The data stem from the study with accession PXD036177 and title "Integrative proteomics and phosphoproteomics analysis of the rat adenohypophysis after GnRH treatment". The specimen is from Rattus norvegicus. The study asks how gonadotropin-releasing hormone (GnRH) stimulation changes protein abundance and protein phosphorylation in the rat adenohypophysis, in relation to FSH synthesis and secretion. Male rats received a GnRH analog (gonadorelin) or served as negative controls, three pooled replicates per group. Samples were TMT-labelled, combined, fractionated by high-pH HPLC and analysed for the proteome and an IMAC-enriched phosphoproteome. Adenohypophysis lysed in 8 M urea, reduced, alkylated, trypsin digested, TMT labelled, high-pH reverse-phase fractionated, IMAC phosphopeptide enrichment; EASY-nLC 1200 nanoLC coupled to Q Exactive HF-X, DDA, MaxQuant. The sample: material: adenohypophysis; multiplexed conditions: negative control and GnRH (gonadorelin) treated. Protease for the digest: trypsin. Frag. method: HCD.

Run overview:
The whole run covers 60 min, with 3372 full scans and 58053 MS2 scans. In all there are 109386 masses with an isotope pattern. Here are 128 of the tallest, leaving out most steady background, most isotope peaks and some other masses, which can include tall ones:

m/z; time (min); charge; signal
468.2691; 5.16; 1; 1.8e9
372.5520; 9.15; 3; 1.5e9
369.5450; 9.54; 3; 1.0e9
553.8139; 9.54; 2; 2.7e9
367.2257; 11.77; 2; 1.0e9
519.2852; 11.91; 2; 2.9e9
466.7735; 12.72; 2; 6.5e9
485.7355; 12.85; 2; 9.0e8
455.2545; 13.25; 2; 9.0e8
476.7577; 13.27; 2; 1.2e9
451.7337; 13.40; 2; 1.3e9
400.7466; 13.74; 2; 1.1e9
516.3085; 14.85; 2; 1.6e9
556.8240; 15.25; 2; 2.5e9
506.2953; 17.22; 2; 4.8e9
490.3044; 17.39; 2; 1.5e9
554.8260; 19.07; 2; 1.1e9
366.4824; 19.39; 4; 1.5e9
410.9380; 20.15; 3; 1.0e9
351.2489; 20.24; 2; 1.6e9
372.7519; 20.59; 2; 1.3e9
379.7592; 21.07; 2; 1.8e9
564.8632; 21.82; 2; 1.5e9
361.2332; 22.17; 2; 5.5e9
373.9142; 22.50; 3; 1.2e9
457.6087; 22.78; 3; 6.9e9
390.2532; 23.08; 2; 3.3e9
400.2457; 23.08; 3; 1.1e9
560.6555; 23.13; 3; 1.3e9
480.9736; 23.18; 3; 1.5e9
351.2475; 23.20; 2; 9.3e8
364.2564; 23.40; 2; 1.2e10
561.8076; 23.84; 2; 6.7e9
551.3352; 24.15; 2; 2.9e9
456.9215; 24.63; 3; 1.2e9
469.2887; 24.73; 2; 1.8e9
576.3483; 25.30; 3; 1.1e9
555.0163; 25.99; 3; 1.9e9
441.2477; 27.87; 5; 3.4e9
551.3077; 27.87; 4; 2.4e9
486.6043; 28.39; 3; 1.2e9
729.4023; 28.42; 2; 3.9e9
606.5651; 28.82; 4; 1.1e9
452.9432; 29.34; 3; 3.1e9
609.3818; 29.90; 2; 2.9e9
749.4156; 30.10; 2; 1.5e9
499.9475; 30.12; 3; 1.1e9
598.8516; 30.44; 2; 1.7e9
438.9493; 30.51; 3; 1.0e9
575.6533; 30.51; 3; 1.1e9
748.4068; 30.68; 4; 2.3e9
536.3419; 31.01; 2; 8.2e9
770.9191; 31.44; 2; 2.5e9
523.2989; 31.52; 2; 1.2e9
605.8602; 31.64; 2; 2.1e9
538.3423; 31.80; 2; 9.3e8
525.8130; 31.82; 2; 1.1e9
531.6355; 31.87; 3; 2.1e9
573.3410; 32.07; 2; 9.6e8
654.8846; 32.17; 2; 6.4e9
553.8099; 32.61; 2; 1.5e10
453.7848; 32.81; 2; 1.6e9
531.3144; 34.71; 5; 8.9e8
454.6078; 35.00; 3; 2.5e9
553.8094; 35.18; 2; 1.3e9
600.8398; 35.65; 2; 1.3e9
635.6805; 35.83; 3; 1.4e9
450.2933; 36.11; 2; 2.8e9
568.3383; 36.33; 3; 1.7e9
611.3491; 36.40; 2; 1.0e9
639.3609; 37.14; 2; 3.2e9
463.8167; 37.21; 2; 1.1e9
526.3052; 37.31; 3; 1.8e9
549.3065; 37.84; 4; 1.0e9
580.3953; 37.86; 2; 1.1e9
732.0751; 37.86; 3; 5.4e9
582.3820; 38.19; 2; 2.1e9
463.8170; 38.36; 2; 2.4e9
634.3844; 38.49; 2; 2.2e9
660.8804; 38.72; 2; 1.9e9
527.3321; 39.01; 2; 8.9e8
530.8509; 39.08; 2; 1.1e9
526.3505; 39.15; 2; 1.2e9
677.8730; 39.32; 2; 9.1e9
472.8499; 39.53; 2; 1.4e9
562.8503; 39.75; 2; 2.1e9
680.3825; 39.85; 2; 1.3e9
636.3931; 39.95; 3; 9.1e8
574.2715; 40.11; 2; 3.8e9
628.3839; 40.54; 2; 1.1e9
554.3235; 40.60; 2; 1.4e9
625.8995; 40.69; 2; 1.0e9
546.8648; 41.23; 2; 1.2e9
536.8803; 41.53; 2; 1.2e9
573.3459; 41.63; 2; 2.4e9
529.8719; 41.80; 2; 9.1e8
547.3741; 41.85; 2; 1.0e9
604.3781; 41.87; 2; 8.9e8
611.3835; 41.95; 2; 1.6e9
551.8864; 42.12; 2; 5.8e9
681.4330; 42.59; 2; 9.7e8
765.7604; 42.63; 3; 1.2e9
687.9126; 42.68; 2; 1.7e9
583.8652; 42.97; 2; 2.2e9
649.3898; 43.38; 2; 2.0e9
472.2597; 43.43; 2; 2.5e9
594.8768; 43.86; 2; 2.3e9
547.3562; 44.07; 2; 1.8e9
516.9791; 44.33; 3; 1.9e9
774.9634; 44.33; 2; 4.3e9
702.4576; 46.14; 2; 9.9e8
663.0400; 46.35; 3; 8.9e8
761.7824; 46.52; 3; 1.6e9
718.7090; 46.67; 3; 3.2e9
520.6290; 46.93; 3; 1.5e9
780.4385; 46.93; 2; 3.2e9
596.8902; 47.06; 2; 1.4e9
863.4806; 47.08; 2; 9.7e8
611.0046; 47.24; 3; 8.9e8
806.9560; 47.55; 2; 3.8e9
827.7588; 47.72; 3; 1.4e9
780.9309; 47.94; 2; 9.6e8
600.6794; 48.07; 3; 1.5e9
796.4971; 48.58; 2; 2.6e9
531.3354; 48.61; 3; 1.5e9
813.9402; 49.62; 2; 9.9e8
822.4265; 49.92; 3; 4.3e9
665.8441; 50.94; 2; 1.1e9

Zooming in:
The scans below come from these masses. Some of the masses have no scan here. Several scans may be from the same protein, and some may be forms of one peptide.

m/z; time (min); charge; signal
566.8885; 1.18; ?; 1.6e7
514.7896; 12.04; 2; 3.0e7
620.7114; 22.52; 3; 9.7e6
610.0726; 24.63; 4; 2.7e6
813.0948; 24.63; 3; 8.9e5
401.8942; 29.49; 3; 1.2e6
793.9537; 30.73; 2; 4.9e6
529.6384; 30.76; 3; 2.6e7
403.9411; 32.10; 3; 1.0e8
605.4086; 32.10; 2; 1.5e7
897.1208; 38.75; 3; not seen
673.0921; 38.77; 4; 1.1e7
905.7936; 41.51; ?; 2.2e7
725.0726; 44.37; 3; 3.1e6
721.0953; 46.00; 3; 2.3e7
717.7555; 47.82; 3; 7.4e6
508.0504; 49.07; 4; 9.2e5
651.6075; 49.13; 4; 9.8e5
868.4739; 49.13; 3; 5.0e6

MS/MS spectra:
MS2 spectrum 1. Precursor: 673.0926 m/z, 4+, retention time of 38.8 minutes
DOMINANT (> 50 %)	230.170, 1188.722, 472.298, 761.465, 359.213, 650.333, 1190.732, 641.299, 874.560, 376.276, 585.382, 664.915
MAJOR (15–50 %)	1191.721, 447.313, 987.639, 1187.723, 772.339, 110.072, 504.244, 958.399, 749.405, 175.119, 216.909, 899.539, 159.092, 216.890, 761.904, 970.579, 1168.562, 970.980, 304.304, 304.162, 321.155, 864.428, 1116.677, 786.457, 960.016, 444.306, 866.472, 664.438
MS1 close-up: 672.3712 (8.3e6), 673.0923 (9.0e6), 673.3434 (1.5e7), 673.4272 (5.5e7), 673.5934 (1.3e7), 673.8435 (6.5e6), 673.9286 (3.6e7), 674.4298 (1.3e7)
Putative peptide: (+229.16)-EFGSVN(+0.98)GENK(+229.16)PIWMHAEER
Match confidence: probable
From: Kinesin light chain (Klc2, A0A8I5Y868)
Labelled peaks: 110.072 [imm H], 159.092 [imm W], 175.119 [y1], 230.170 [cleaved tag], 304.162 [y2], 321.155 [y5++], 359.213 [b1], 504.244 [y4], 641.299 [y5], 650.333 [b4], 749.405 [b5], 772.339 [y6], 864.428 [b6], 866.472 [b12++], 970.980 [y14++], 1168.562 [y9]

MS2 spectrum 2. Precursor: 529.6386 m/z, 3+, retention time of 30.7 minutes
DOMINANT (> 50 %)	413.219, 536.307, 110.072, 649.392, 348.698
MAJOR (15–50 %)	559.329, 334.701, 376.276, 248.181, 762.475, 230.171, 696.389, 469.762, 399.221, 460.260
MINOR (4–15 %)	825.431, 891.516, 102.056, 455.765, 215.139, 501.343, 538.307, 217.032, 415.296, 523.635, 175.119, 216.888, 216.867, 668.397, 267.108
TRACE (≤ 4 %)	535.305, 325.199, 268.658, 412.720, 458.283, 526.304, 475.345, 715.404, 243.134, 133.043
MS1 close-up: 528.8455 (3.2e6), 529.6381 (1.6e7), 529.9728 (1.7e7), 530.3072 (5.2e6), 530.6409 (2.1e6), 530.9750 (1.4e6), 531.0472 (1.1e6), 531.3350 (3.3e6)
Putative peptide: (+229.16)-LYGDFLSWK(+229.16)
Match confidence: probable
From: Trafficking protein particle complex subunit 9 (Trappc9, E9PU02)
Labelled peaks: 230.171 [cleaved tag], 325.199 [y3++], 376.276 [y1], 523.635 [parent-H2O+++], 649.392 [y3], 762.475 [y4], 825.431 [b5]

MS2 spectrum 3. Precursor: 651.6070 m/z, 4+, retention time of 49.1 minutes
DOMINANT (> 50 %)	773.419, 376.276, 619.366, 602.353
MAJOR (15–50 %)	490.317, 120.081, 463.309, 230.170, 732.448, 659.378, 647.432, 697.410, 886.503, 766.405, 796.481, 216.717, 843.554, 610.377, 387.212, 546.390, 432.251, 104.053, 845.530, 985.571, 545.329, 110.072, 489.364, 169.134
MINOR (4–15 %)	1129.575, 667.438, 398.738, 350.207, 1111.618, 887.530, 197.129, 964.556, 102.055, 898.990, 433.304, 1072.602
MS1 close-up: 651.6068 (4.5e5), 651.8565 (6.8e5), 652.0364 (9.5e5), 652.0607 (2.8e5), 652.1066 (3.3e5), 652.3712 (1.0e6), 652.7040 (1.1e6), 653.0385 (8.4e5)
Putative peptide: (+229.16)-AMLNNLVSPGSGQMELLENK(+229.16)
Match confidence: confident
From: Protein HTATIP2 (Htatip2, B0BNF8)
Labelled peaks: 102.055 [imm E], 104.053 [imm M], 230.170 [cleaved tag], 376.276 [y1], 432.251 [b2], 490.317 [y2], 545.329 [b3], 619.366 [y3], 659.378 [b4], 732.448 [y4], 766.405 [y12++], 773.419 [b5], 845.530 [y5], 886.503 [b6], 985.571 [b7], 1072.602 [b8]

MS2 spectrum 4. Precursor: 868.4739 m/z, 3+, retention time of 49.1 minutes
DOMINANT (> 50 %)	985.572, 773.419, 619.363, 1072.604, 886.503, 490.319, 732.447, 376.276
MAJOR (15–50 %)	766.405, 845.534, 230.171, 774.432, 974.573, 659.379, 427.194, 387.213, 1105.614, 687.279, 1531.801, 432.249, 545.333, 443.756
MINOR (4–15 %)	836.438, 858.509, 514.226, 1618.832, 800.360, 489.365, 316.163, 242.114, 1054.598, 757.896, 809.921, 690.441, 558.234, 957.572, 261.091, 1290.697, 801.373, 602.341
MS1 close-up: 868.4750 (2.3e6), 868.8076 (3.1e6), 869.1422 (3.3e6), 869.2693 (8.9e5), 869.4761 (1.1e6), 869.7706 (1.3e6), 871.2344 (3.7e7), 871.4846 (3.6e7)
The same neutral mass as scan 3, at another charge and at about the same time. The peaks in common include that scan's b7, b8, y1, y2, y3, y4, y5 and y12++.
Putative peptide: (+229.16)-AMLNNLVSPGSGQMELLENK(+229.16)
Match confidence: confident
From: Protein HTATIP2 (Htatip2, B0BNF8)
Labelled peaks: 230.171 [cleaved tag], 242.114 [int. SPG], 261.091 [int. ME], 376.276 [y1], 427.194 [int. PGSGQ], 432.249 [b2], 490.319 [y2], 545.333 [b3], 558.234 [int. PGSGQM], 602.341 [y3-NH3], 619.363 [y3], 659.379 [b4], 732.447 [y4], 757.896 [y12-NH3++], 766.405 [y12++], 773.419 [b5], 809.921 [y13++], 845.534 [y5], 858.509 [a6], 886.503 [b6], 957.572 [a7], 974.573 [y6], 985.572 [b7], 1054.598 [b8-H2O], 1072.604 [b8], 1105.614 [y7], 1290.697 [y9], 1531.801 [y12], 1618.832 [y13]

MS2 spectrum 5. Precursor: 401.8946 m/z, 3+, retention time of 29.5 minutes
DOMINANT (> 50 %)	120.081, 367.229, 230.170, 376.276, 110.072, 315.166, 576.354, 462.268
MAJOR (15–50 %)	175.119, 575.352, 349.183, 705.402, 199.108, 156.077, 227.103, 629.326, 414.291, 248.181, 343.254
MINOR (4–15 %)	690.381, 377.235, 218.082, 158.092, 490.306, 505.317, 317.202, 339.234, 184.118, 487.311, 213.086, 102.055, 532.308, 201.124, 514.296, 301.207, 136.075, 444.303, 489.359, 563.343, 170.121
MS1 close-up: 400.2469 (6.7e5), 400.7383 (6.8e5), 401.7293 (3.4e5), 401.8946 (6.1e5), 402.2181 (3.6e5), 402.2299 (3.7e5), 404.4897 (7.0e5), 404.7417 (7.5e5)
Putative peptide: (+229.16)-HFN(+0.98)LLSSR
Match confidence: confident
From: Protein HTATIP2 (Htatip2, B0BNF8)
Labelled peaks: 110.072 [imm H], 120.081 [imm F], 158.092 [y1-NH3], 175.119 [y1], 184.118 [b1++], 201.124 [int. LS], 230.170 [cleaved tag], 315.166 [b3++], 339.234 [a1], 349.183 [y3], 367.229 [b1], 462.268 [y4], 514.296 [b2], 575.352 [y5], 629.326 [b3], 690.381 [y6]

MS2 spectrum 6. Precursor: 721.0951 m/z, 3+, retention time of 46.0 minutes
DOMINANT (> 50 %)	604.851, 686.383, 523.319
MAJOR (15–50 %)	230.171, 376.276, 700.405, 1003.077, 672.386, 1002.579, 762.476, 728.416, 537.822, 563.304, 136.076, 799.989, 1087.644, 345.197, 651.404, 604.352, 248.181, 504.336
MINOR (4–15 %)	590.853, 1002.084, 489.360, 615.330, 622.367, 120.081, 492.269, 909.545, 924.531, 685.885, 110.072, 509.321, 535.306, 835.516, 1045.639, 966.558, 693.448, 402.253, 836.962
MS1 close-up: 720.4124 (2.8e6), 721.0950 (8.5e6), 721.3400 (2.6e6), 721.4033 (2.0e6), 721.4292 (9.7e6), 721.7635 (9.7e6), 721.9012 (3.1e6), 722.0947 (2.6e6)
Putative peptide: (+229.16)-DFAPGK(+229.16)PLN(+0.98)C(+57.02)IIK(+229.16)
Match confidence: probable
From: Aconitate hydratase, mitochondrial (Aco2, Q9ER34)
Labelled peaks: 120.081 [imm F], 230.171 [cleaved tag], 345.197 [b1], 376.276 [y1], 489.360 [y2], 492.269 [b2], 535.306 [a3], 537.822 [b6++], 563.304 [b3], 700.405 [b9++], 762.476 [y4], 799.989 [y10++], 835.516 [y11++], 836.962 [b11++], 1087.644 [y7]

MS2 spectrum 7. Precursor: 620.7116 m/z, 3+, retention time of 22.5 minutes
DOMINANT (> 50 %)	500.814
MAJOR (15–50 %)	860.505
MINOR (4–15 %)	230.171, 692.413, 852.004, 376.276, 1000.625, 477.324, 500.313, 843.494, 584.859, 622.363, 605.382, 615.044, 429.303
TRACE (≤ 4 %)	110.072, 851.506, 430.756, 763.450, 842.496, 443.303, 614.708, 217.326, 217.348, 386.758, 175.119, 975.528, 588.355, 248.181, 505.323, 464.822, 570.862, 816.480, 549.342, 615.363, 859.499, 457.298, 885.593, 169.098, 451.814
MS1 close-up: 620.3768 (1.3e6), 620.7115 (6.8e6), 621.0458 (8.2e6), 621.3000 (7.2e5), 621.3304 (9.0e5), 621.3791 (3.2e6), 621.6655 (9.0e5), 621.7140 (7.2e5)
Putative peptide: (+229.16)-K(+229.16)QGLDPASQTK(+229.16)
Match confidence: confident
From: Kinesin light chain (Klc2, A0A8I5Y868)
Labelled peaks: 169.098 [int. PA], 230.171 [cleaved tag], 376.276 [y1], 386.758 [b3++], 430.756 [y6++], 443.303 [b4++], 477.324 [y2], 500.814 [b5++], 549.342 [b6++], 584.859 [b7++], 588.355 [y3-NH3], 605.382 [y3], 614.708 [parent-H2O+++], 615.044 [parent-H2O+++ isotope], 692.413 [y4], 763.450 [y5], 842.496 [y6-H2O], 860.505 [y6], 885.593 [b4], 975.528 [y7], 1000.625 [b5]

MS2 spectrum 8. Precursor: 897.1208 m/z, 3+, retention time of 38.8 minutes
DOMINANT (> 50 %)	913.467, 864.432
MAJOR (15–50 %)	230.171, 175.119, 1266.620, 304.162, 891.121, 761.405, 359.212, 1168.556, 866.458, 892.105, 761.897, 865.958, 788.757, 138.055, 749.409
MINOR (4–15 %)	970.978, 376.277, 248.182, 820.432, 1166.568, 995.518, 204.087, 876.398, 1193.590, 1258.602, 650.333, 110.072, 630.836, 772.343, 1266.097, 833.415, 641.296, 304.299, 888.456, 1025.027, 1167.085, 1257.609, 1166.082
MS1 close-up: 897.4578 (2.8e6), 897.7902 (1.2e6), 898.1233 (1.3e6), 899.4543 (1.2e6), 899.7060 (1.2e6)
The same neutral mass as scan 1, at another charge and at about the same time. The peaks in common include scan 1's b6, b12++, y1, y2, y5, y6, y9 and y14++.
Putative peptide: (+229.16)-EFGSVN(+0.98)GENK(+229.16)PIWMHAEER
Match confidence: confident
From: Kinesin light chain (Klc2, A0A8I5Y868)
Labelled peaks: 110.072 [imm H], 175.119 [y1], 230.171 [cleaved tag], 304.162 [y2], 359.212 [b1], 641.296 [y5], 650.333 [b4], 749.409 [b5], 761.405 [b10++], 772.343 [y6], 820.432 [y11++], 864.432 [b6], 866.458 [b12++], 891.121 [parent-H2O+++], 913.467 [y13++], 970.978 [y14++], 1025.027 [b14++], 1166.082 [y18++], 1168.556 [y9], 1193.590 [b17++]

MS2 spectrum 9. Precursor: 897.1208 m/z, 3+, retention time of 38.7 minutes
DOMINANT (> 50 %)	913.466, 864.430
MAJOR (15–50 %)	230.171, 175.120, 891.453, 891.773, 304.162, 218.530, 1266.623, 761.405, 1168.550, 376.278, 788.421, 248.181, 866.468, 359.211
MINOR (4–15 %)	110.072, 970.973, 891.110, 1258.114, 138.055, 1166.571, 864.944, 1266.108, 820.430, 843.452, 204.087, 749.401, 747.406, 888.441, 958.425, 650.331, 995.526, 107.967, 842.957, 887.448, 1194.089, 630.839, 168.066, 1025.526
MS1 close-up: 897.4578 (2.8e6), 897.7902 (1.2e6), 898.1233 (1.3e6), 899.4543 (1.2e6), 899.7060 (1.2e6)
Same precursor as scan 8 and at about the same time. Recurring here: scan 8's b10++, b12++, y1, y2, y9, y11++, y13++ and y14++.
Putative peptide: (+229.16)-EFGSVN(+0.98)GENK(+229.16)PIWMHAEER
Match confidence: confident
From: Kinesin light chain (Klc2, A0A8I5Y868)
Labelled peaks: 110.072 [imm H], 175.120 [y1], 230.171 [cleaved tag], 304.162 [y2], 359.211 [b1], 650.331 [b4], 749.401 [b5], 761.405 [b10++], 820.430 [y11++], 864.430 [b6], 866.468 [b12++], 891.110 [parent-H2O+++], 891.453 [parent-NH3+++], 913.466 [y13++], 958.425 [y7], 970.973 [y14++], 1168.550 [y9], 1258.114 [b18++]

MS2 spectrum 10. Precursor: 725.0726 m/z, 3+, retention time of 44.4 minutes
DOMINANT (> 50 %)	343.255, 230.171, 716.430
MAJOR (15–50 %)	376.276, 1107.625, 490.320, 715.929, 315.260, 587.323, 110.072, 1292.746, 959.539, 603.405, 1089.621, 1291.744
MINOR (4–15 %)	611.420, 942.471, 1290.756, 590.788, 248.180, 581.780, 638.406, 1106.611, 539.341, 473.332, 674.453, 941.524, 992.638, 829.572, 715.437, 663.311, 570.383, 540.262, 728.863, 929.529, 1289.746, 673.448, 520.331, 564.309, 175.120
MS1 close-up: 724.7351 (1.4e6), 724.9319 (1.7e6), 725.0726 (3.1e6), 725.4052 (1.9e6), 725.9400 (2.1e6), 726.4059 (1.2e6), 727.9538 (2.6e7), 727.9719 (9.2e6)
Putative peptide: (+229.16)-ELDPEEHTYILLNK(+229.16) with an M+1 precursor
Match confidence: confident
From: Melanoma-associated antigen E1 (Magee1, A1A5P9)
Labelled peaks: 110.072 [imm H], 230.171 [cleaved tag], 376.276 [y1], 490.320 [y2], 540.262 [b7++], 581.780 [b8-H2O++], 587.323 [b3], 590.788 [b8++], 603.405 [y3], 663.311 [b9-H2O++], 728.863 [b10++], 829.572 [y5], 942.471 [b6], 992.638 [y6]

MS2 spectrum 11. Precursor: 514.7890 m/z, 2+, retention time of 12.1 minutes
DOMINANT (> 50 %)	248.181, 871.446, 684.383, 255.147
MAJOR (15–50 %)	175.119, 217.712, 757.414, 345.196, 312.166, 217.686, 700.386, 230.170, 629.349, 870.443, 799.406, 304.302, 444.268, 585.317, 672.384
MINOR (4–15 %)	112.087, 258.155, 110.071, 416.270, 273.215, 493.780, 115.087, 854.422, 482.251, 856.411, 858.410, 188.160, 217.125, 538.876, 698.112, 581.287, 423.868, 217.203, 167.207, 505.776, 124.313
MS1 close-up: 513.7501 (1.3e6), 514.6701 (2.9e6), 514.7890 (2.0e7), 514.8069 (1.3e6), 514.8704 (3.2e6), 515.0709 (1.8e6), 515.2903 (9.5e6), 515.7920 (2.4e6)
Putative peptide: (+229.16)-DVAGGAGPR
Match confidence: confident
From: Kinesin light chain (Klc2, A0A8I5Y868)
Labelled peaks: 112.087 [imm R-NH3], 175.119 [y1], 230.170 [cleaved tag], 255.147 [y2-NH3], 312.166 [y3-NH3], 345.196 [b1], 416.270 [a2], 444.268 [b2], 585.317 [y7], 629.349 [b5], 684.383 [y8], 700.386 [b6], 757.414 [b7]

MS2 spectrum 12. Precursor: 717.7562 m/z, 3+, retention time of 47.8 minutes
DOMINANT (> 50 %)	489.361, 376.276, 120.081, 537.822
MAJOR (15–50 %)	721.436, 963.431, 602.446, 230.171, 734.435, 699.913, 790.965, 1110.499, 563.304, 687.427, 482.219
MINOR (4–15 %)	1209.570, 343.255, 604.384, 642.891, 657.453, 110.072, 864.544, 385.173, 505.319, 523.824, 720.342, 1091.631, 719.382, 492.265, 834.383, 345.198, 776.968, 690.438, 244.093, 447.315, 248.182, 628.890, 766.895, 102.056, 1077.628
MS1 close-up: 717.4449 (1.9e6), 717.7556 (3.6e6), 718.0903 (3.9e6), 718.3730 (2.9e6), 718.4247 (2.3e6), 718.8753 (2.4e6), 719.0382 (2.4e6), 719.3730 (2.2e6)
Compared with scan 6, the neutral mass is about 10.02 Da lighter. Shared peaks include scan 6's b1, b2, b3, b6++, y1 and y2. Moved by the same mass: scan 6's y7 to 1077.628.
Putative peptide: (+229.16)-DFAPGK(+229.16)PLNC(+47.98)IIK(+229.16)
Match confidence: probable
From: Aconitate hydratase, mitochondrial (Aco2, Q9ER34)
Labelled peaks: 120.081 [imm F], 230.171 [cleaved tag], 345.198 [b1], 376.276 [y1], 489.361 [y2], 492.265 [b2], 537.822 [b6++], 563.304 [b3], 602.446 [y3], 642.891 [b8++], 699.913 [b9++], 766.895 [b10-NH3++], 1077.628 [y7]

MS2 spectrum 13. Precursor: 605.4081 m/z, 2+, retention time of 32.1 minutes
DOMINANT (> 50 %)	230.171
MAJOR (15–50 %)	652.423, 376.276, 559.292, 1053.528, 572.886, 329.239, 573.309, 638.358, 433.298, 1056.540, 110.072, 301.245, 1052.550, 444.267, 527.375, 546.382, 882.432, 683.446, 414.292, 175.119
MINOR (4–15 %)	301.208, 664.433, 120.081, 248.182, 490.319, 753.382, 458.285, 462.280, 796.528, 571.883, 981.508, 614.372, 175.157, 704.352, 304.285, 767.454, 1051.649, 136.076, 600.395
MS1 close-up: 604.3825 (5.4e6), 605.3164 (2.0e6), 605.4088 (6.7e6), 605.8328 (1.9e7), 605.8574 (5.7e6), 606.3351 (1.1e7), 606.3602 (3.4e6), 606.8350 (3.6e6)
Putative peptide: (+229.16)-AILHLGK(+229.16)
Match confidence: confident
From: Protein HTATIP2 (Htatip2, B0BNF8)
Labelled peaks: 110.072 [imm H], 230.171 [cleaved tag], 301.208 [b1], 376.276 [y1], 414.292 [b2], 433.298 [y2], 527.375 [b3], 546.382 [y3], 664.433 [b4], 683.446 [y4], 796.528 [y5]

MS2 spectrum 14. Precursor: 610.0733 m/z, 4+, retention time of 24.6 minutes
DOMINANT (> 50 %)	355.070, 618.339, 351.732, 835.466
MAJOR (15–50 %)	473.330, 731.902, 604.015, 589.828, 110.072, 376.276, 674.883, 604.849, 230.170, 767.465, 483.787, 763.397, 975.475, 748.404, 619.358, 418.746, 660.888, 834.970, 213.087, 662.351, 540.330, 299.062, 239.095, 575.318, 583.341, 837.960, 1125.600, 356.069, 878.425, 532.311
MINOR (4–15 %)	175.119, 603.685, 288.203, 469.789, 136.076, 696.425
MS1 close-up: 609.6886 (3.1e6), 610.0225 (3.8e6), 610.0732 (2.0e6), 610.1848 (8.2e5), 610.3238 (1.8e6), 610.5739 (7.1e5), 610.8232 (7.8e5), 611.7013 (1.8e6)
Putative peptide: (+229.16)-HRPGALTTN(+0.98)GINPDTSTEIGR
Match confidence: probable
From: Trafficking protein particle complex subunit 9 (Trappc9, E9PU02)
Labelled peaks: 110.072 [imm H], 175.119 [y1], 230.170 [cleaved tag], 532.311 [b8++], 575.318 [y5], 589.828 [b9++], 618.339 [b10++], 662.351 [y6], 674.883 [b11++], 731.902 [b12++], 763.397 [y7], 878.425 [y8], 975.475 [y9]

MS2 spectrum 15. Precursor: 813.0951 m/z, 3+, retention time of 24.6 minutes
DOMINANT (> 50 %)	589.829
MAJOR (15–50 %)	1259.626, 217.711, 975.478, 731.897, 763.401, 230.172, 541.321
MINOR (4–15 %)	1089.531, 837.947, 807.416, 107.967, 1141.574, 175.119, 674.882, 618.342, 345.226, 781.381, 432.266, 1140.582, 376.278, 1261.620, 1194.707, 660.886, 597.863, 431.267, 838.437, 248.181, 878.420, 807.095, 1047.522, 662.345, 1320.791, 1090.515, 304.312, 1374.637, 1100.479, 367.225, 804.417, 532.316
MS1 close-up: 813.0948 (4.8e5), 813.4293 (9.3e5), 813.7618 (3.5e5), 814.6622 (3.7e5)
Same neutral mass as scan 14, at another charge and at about the same time. Shared peaks include scan 14's b10++, b11++, b12++, y1, y6, y7, y8 and y9.
Putative peptide: (+229.16)-HRPGALTTN(+0.98)GINPDTSTEIGR
Match confidence: confident
From: Trafficking protein particle complex subunit 9 (Trappc9, E9PU02)
Labelled peaks: 175.119 [y1], 230.172 [cleaved tag], 345.226 [y3], 367.225 [b1], 431.267 [b6++], 532.316 [b8++], 589.829 [b9++], 618.342 [b10++], 662.345 [y6], 674.882 [b11++], 731.897 [b12++], 763.401 [y7], 807.095 [parent-H2O+++], 807.416 [parent-NH3+++], 837.947 [b14++], 878.420 [y8], 975.478 [y9], 1089.531 [y10], 1259.626 [y12], 1374.637 [y13]

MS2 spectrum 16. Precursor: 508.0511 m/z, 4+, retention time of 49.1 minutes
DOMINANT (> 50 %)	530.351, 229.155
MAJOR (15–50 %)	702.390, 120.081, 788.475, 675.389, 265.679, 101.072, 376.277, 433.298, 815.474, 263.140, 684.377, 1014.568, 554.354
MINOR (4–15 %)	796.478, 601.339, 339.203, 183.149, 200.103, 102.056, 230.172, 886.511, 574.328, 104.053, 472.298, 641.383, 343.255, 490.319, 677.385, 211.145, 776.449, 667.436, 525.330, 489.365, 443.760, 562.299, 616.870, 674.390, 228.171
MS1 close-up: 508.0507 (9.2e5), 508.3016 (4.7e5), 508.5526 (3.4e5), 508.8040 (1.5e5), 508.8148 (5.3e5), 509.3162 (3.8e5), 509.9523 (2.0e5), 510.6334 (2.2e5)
Putative peptide: (+229.16)-LEETLAQFPLQPGK(+229.16)
Match confidence: confident
From: Trafficking protein particle complex subunit 9 (Trappc9, E9PU02)
Labelled peaks: 101.072 [imm Q], 102.056 [imm E], 120.081 [imm F], 183.149 [int. PL-CO], 200.103 [int. AQ], 211.145 [int. PL], 230.172 [cleaved tag], 265.679 [y3++], 339.203 [int. PLQ], 343.255 [b1], 376.277 [y1], 433.298 [y2], 472.298 [b2], 530.351 [y3], 601.339 [b3], 641.383 [y4-NH3], 674.390 [a4], 684.377 [b4-H2O], 702.390 [b4], 815.474 [b5], 886.511 [b6], 1014.568 [b7]

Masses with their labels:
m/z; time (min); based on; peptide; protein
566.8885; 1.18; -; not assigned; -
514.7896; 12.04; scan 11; (+229.16)-DVAGGAGPR; Klc2
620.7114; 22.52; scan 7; (+229.16)-K(+229.16)QGLDPASQTK(+229.16); Klc2
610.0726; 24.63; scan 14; (+229.16)-HRPGALTTN(+0.98)GINPDTSTEIGR; Trappc9
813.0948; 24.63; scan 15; (+229.16)-HRPGALTTN(+0.98)GINPDTSTEIGR; Trappc9
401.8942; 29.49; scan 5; (+229.16)-HFN(+0.98)LLSSR; Htatip2
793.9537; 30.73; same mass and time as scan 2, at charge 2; (+229.16)-LYGDFLSWK(+229.16); Trappc9
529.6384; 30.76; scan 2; (+229.16)-LYGDFLSWK(+229.16); Trappc9
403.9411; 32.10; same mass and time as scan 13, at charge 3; (+229.16)-AILHLGK(+229.16); Htatip2
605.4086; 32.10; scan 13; (+229.16)-AILHLGK(+229.16); Htatip2
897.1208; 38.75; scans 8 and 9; (+229.16)-EFGSVN(+0.98)GENK(+229.16)PIWMHAEER; Klc2
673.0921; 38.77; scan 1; (+229.16)-EFGSVN(+0.98)GENK(+229.16)PIWMHAEER; Klc2
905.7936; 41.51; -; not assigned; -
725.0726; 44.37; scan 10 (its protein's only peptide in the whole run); (+229.16)-ELDPEEHTYILLNK(+229.16) with an M+1 precursor; Magee1 (rests on one peptide)
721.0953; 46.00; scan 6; (+229.16)-DFAPGK(+229.16)PLN(+0.98)C(+57.02)IIK(+229.16); Aco2
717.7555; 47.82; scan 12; (+229.16)-DFAPGK(+229.16)PLNC(+47.98)IIK(+229.16); Aco2
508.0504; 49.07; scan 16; (+229.16)-LEETLAQFPLQPGK(+229.16); Trappc9
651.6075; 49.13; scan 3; (+229.16)-AMLNNLVSPGSGQMELLENK(+229.16); Htatip2
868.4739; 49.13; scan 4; (+229.16)-AMLNNLVSPGSGQMELLENK(+229.16); Htatip2

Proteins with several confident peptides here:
- Scans 1, 7, 8, 9 and 11: 3 peptides of Kinesin light chain (Klc2, A0A8I5Y868). These scans cover residues 470-488, 550-560 and 580-588 of its 692 residues.
- Scans 2, 14, 15 and 16: 3 peptides of Trafficking protein particle complex subunit 9 (Trappc9, E9PU02). These scans cover residues 284-304 and 753-775 of its 1139 residues.
- Scans 3, 4, 5 and 13: 3 peptides of Protein HTATIP2 (Htatip2, B0BNF8). These scans cover residues 126-133 and 209-235 of its 242 residues.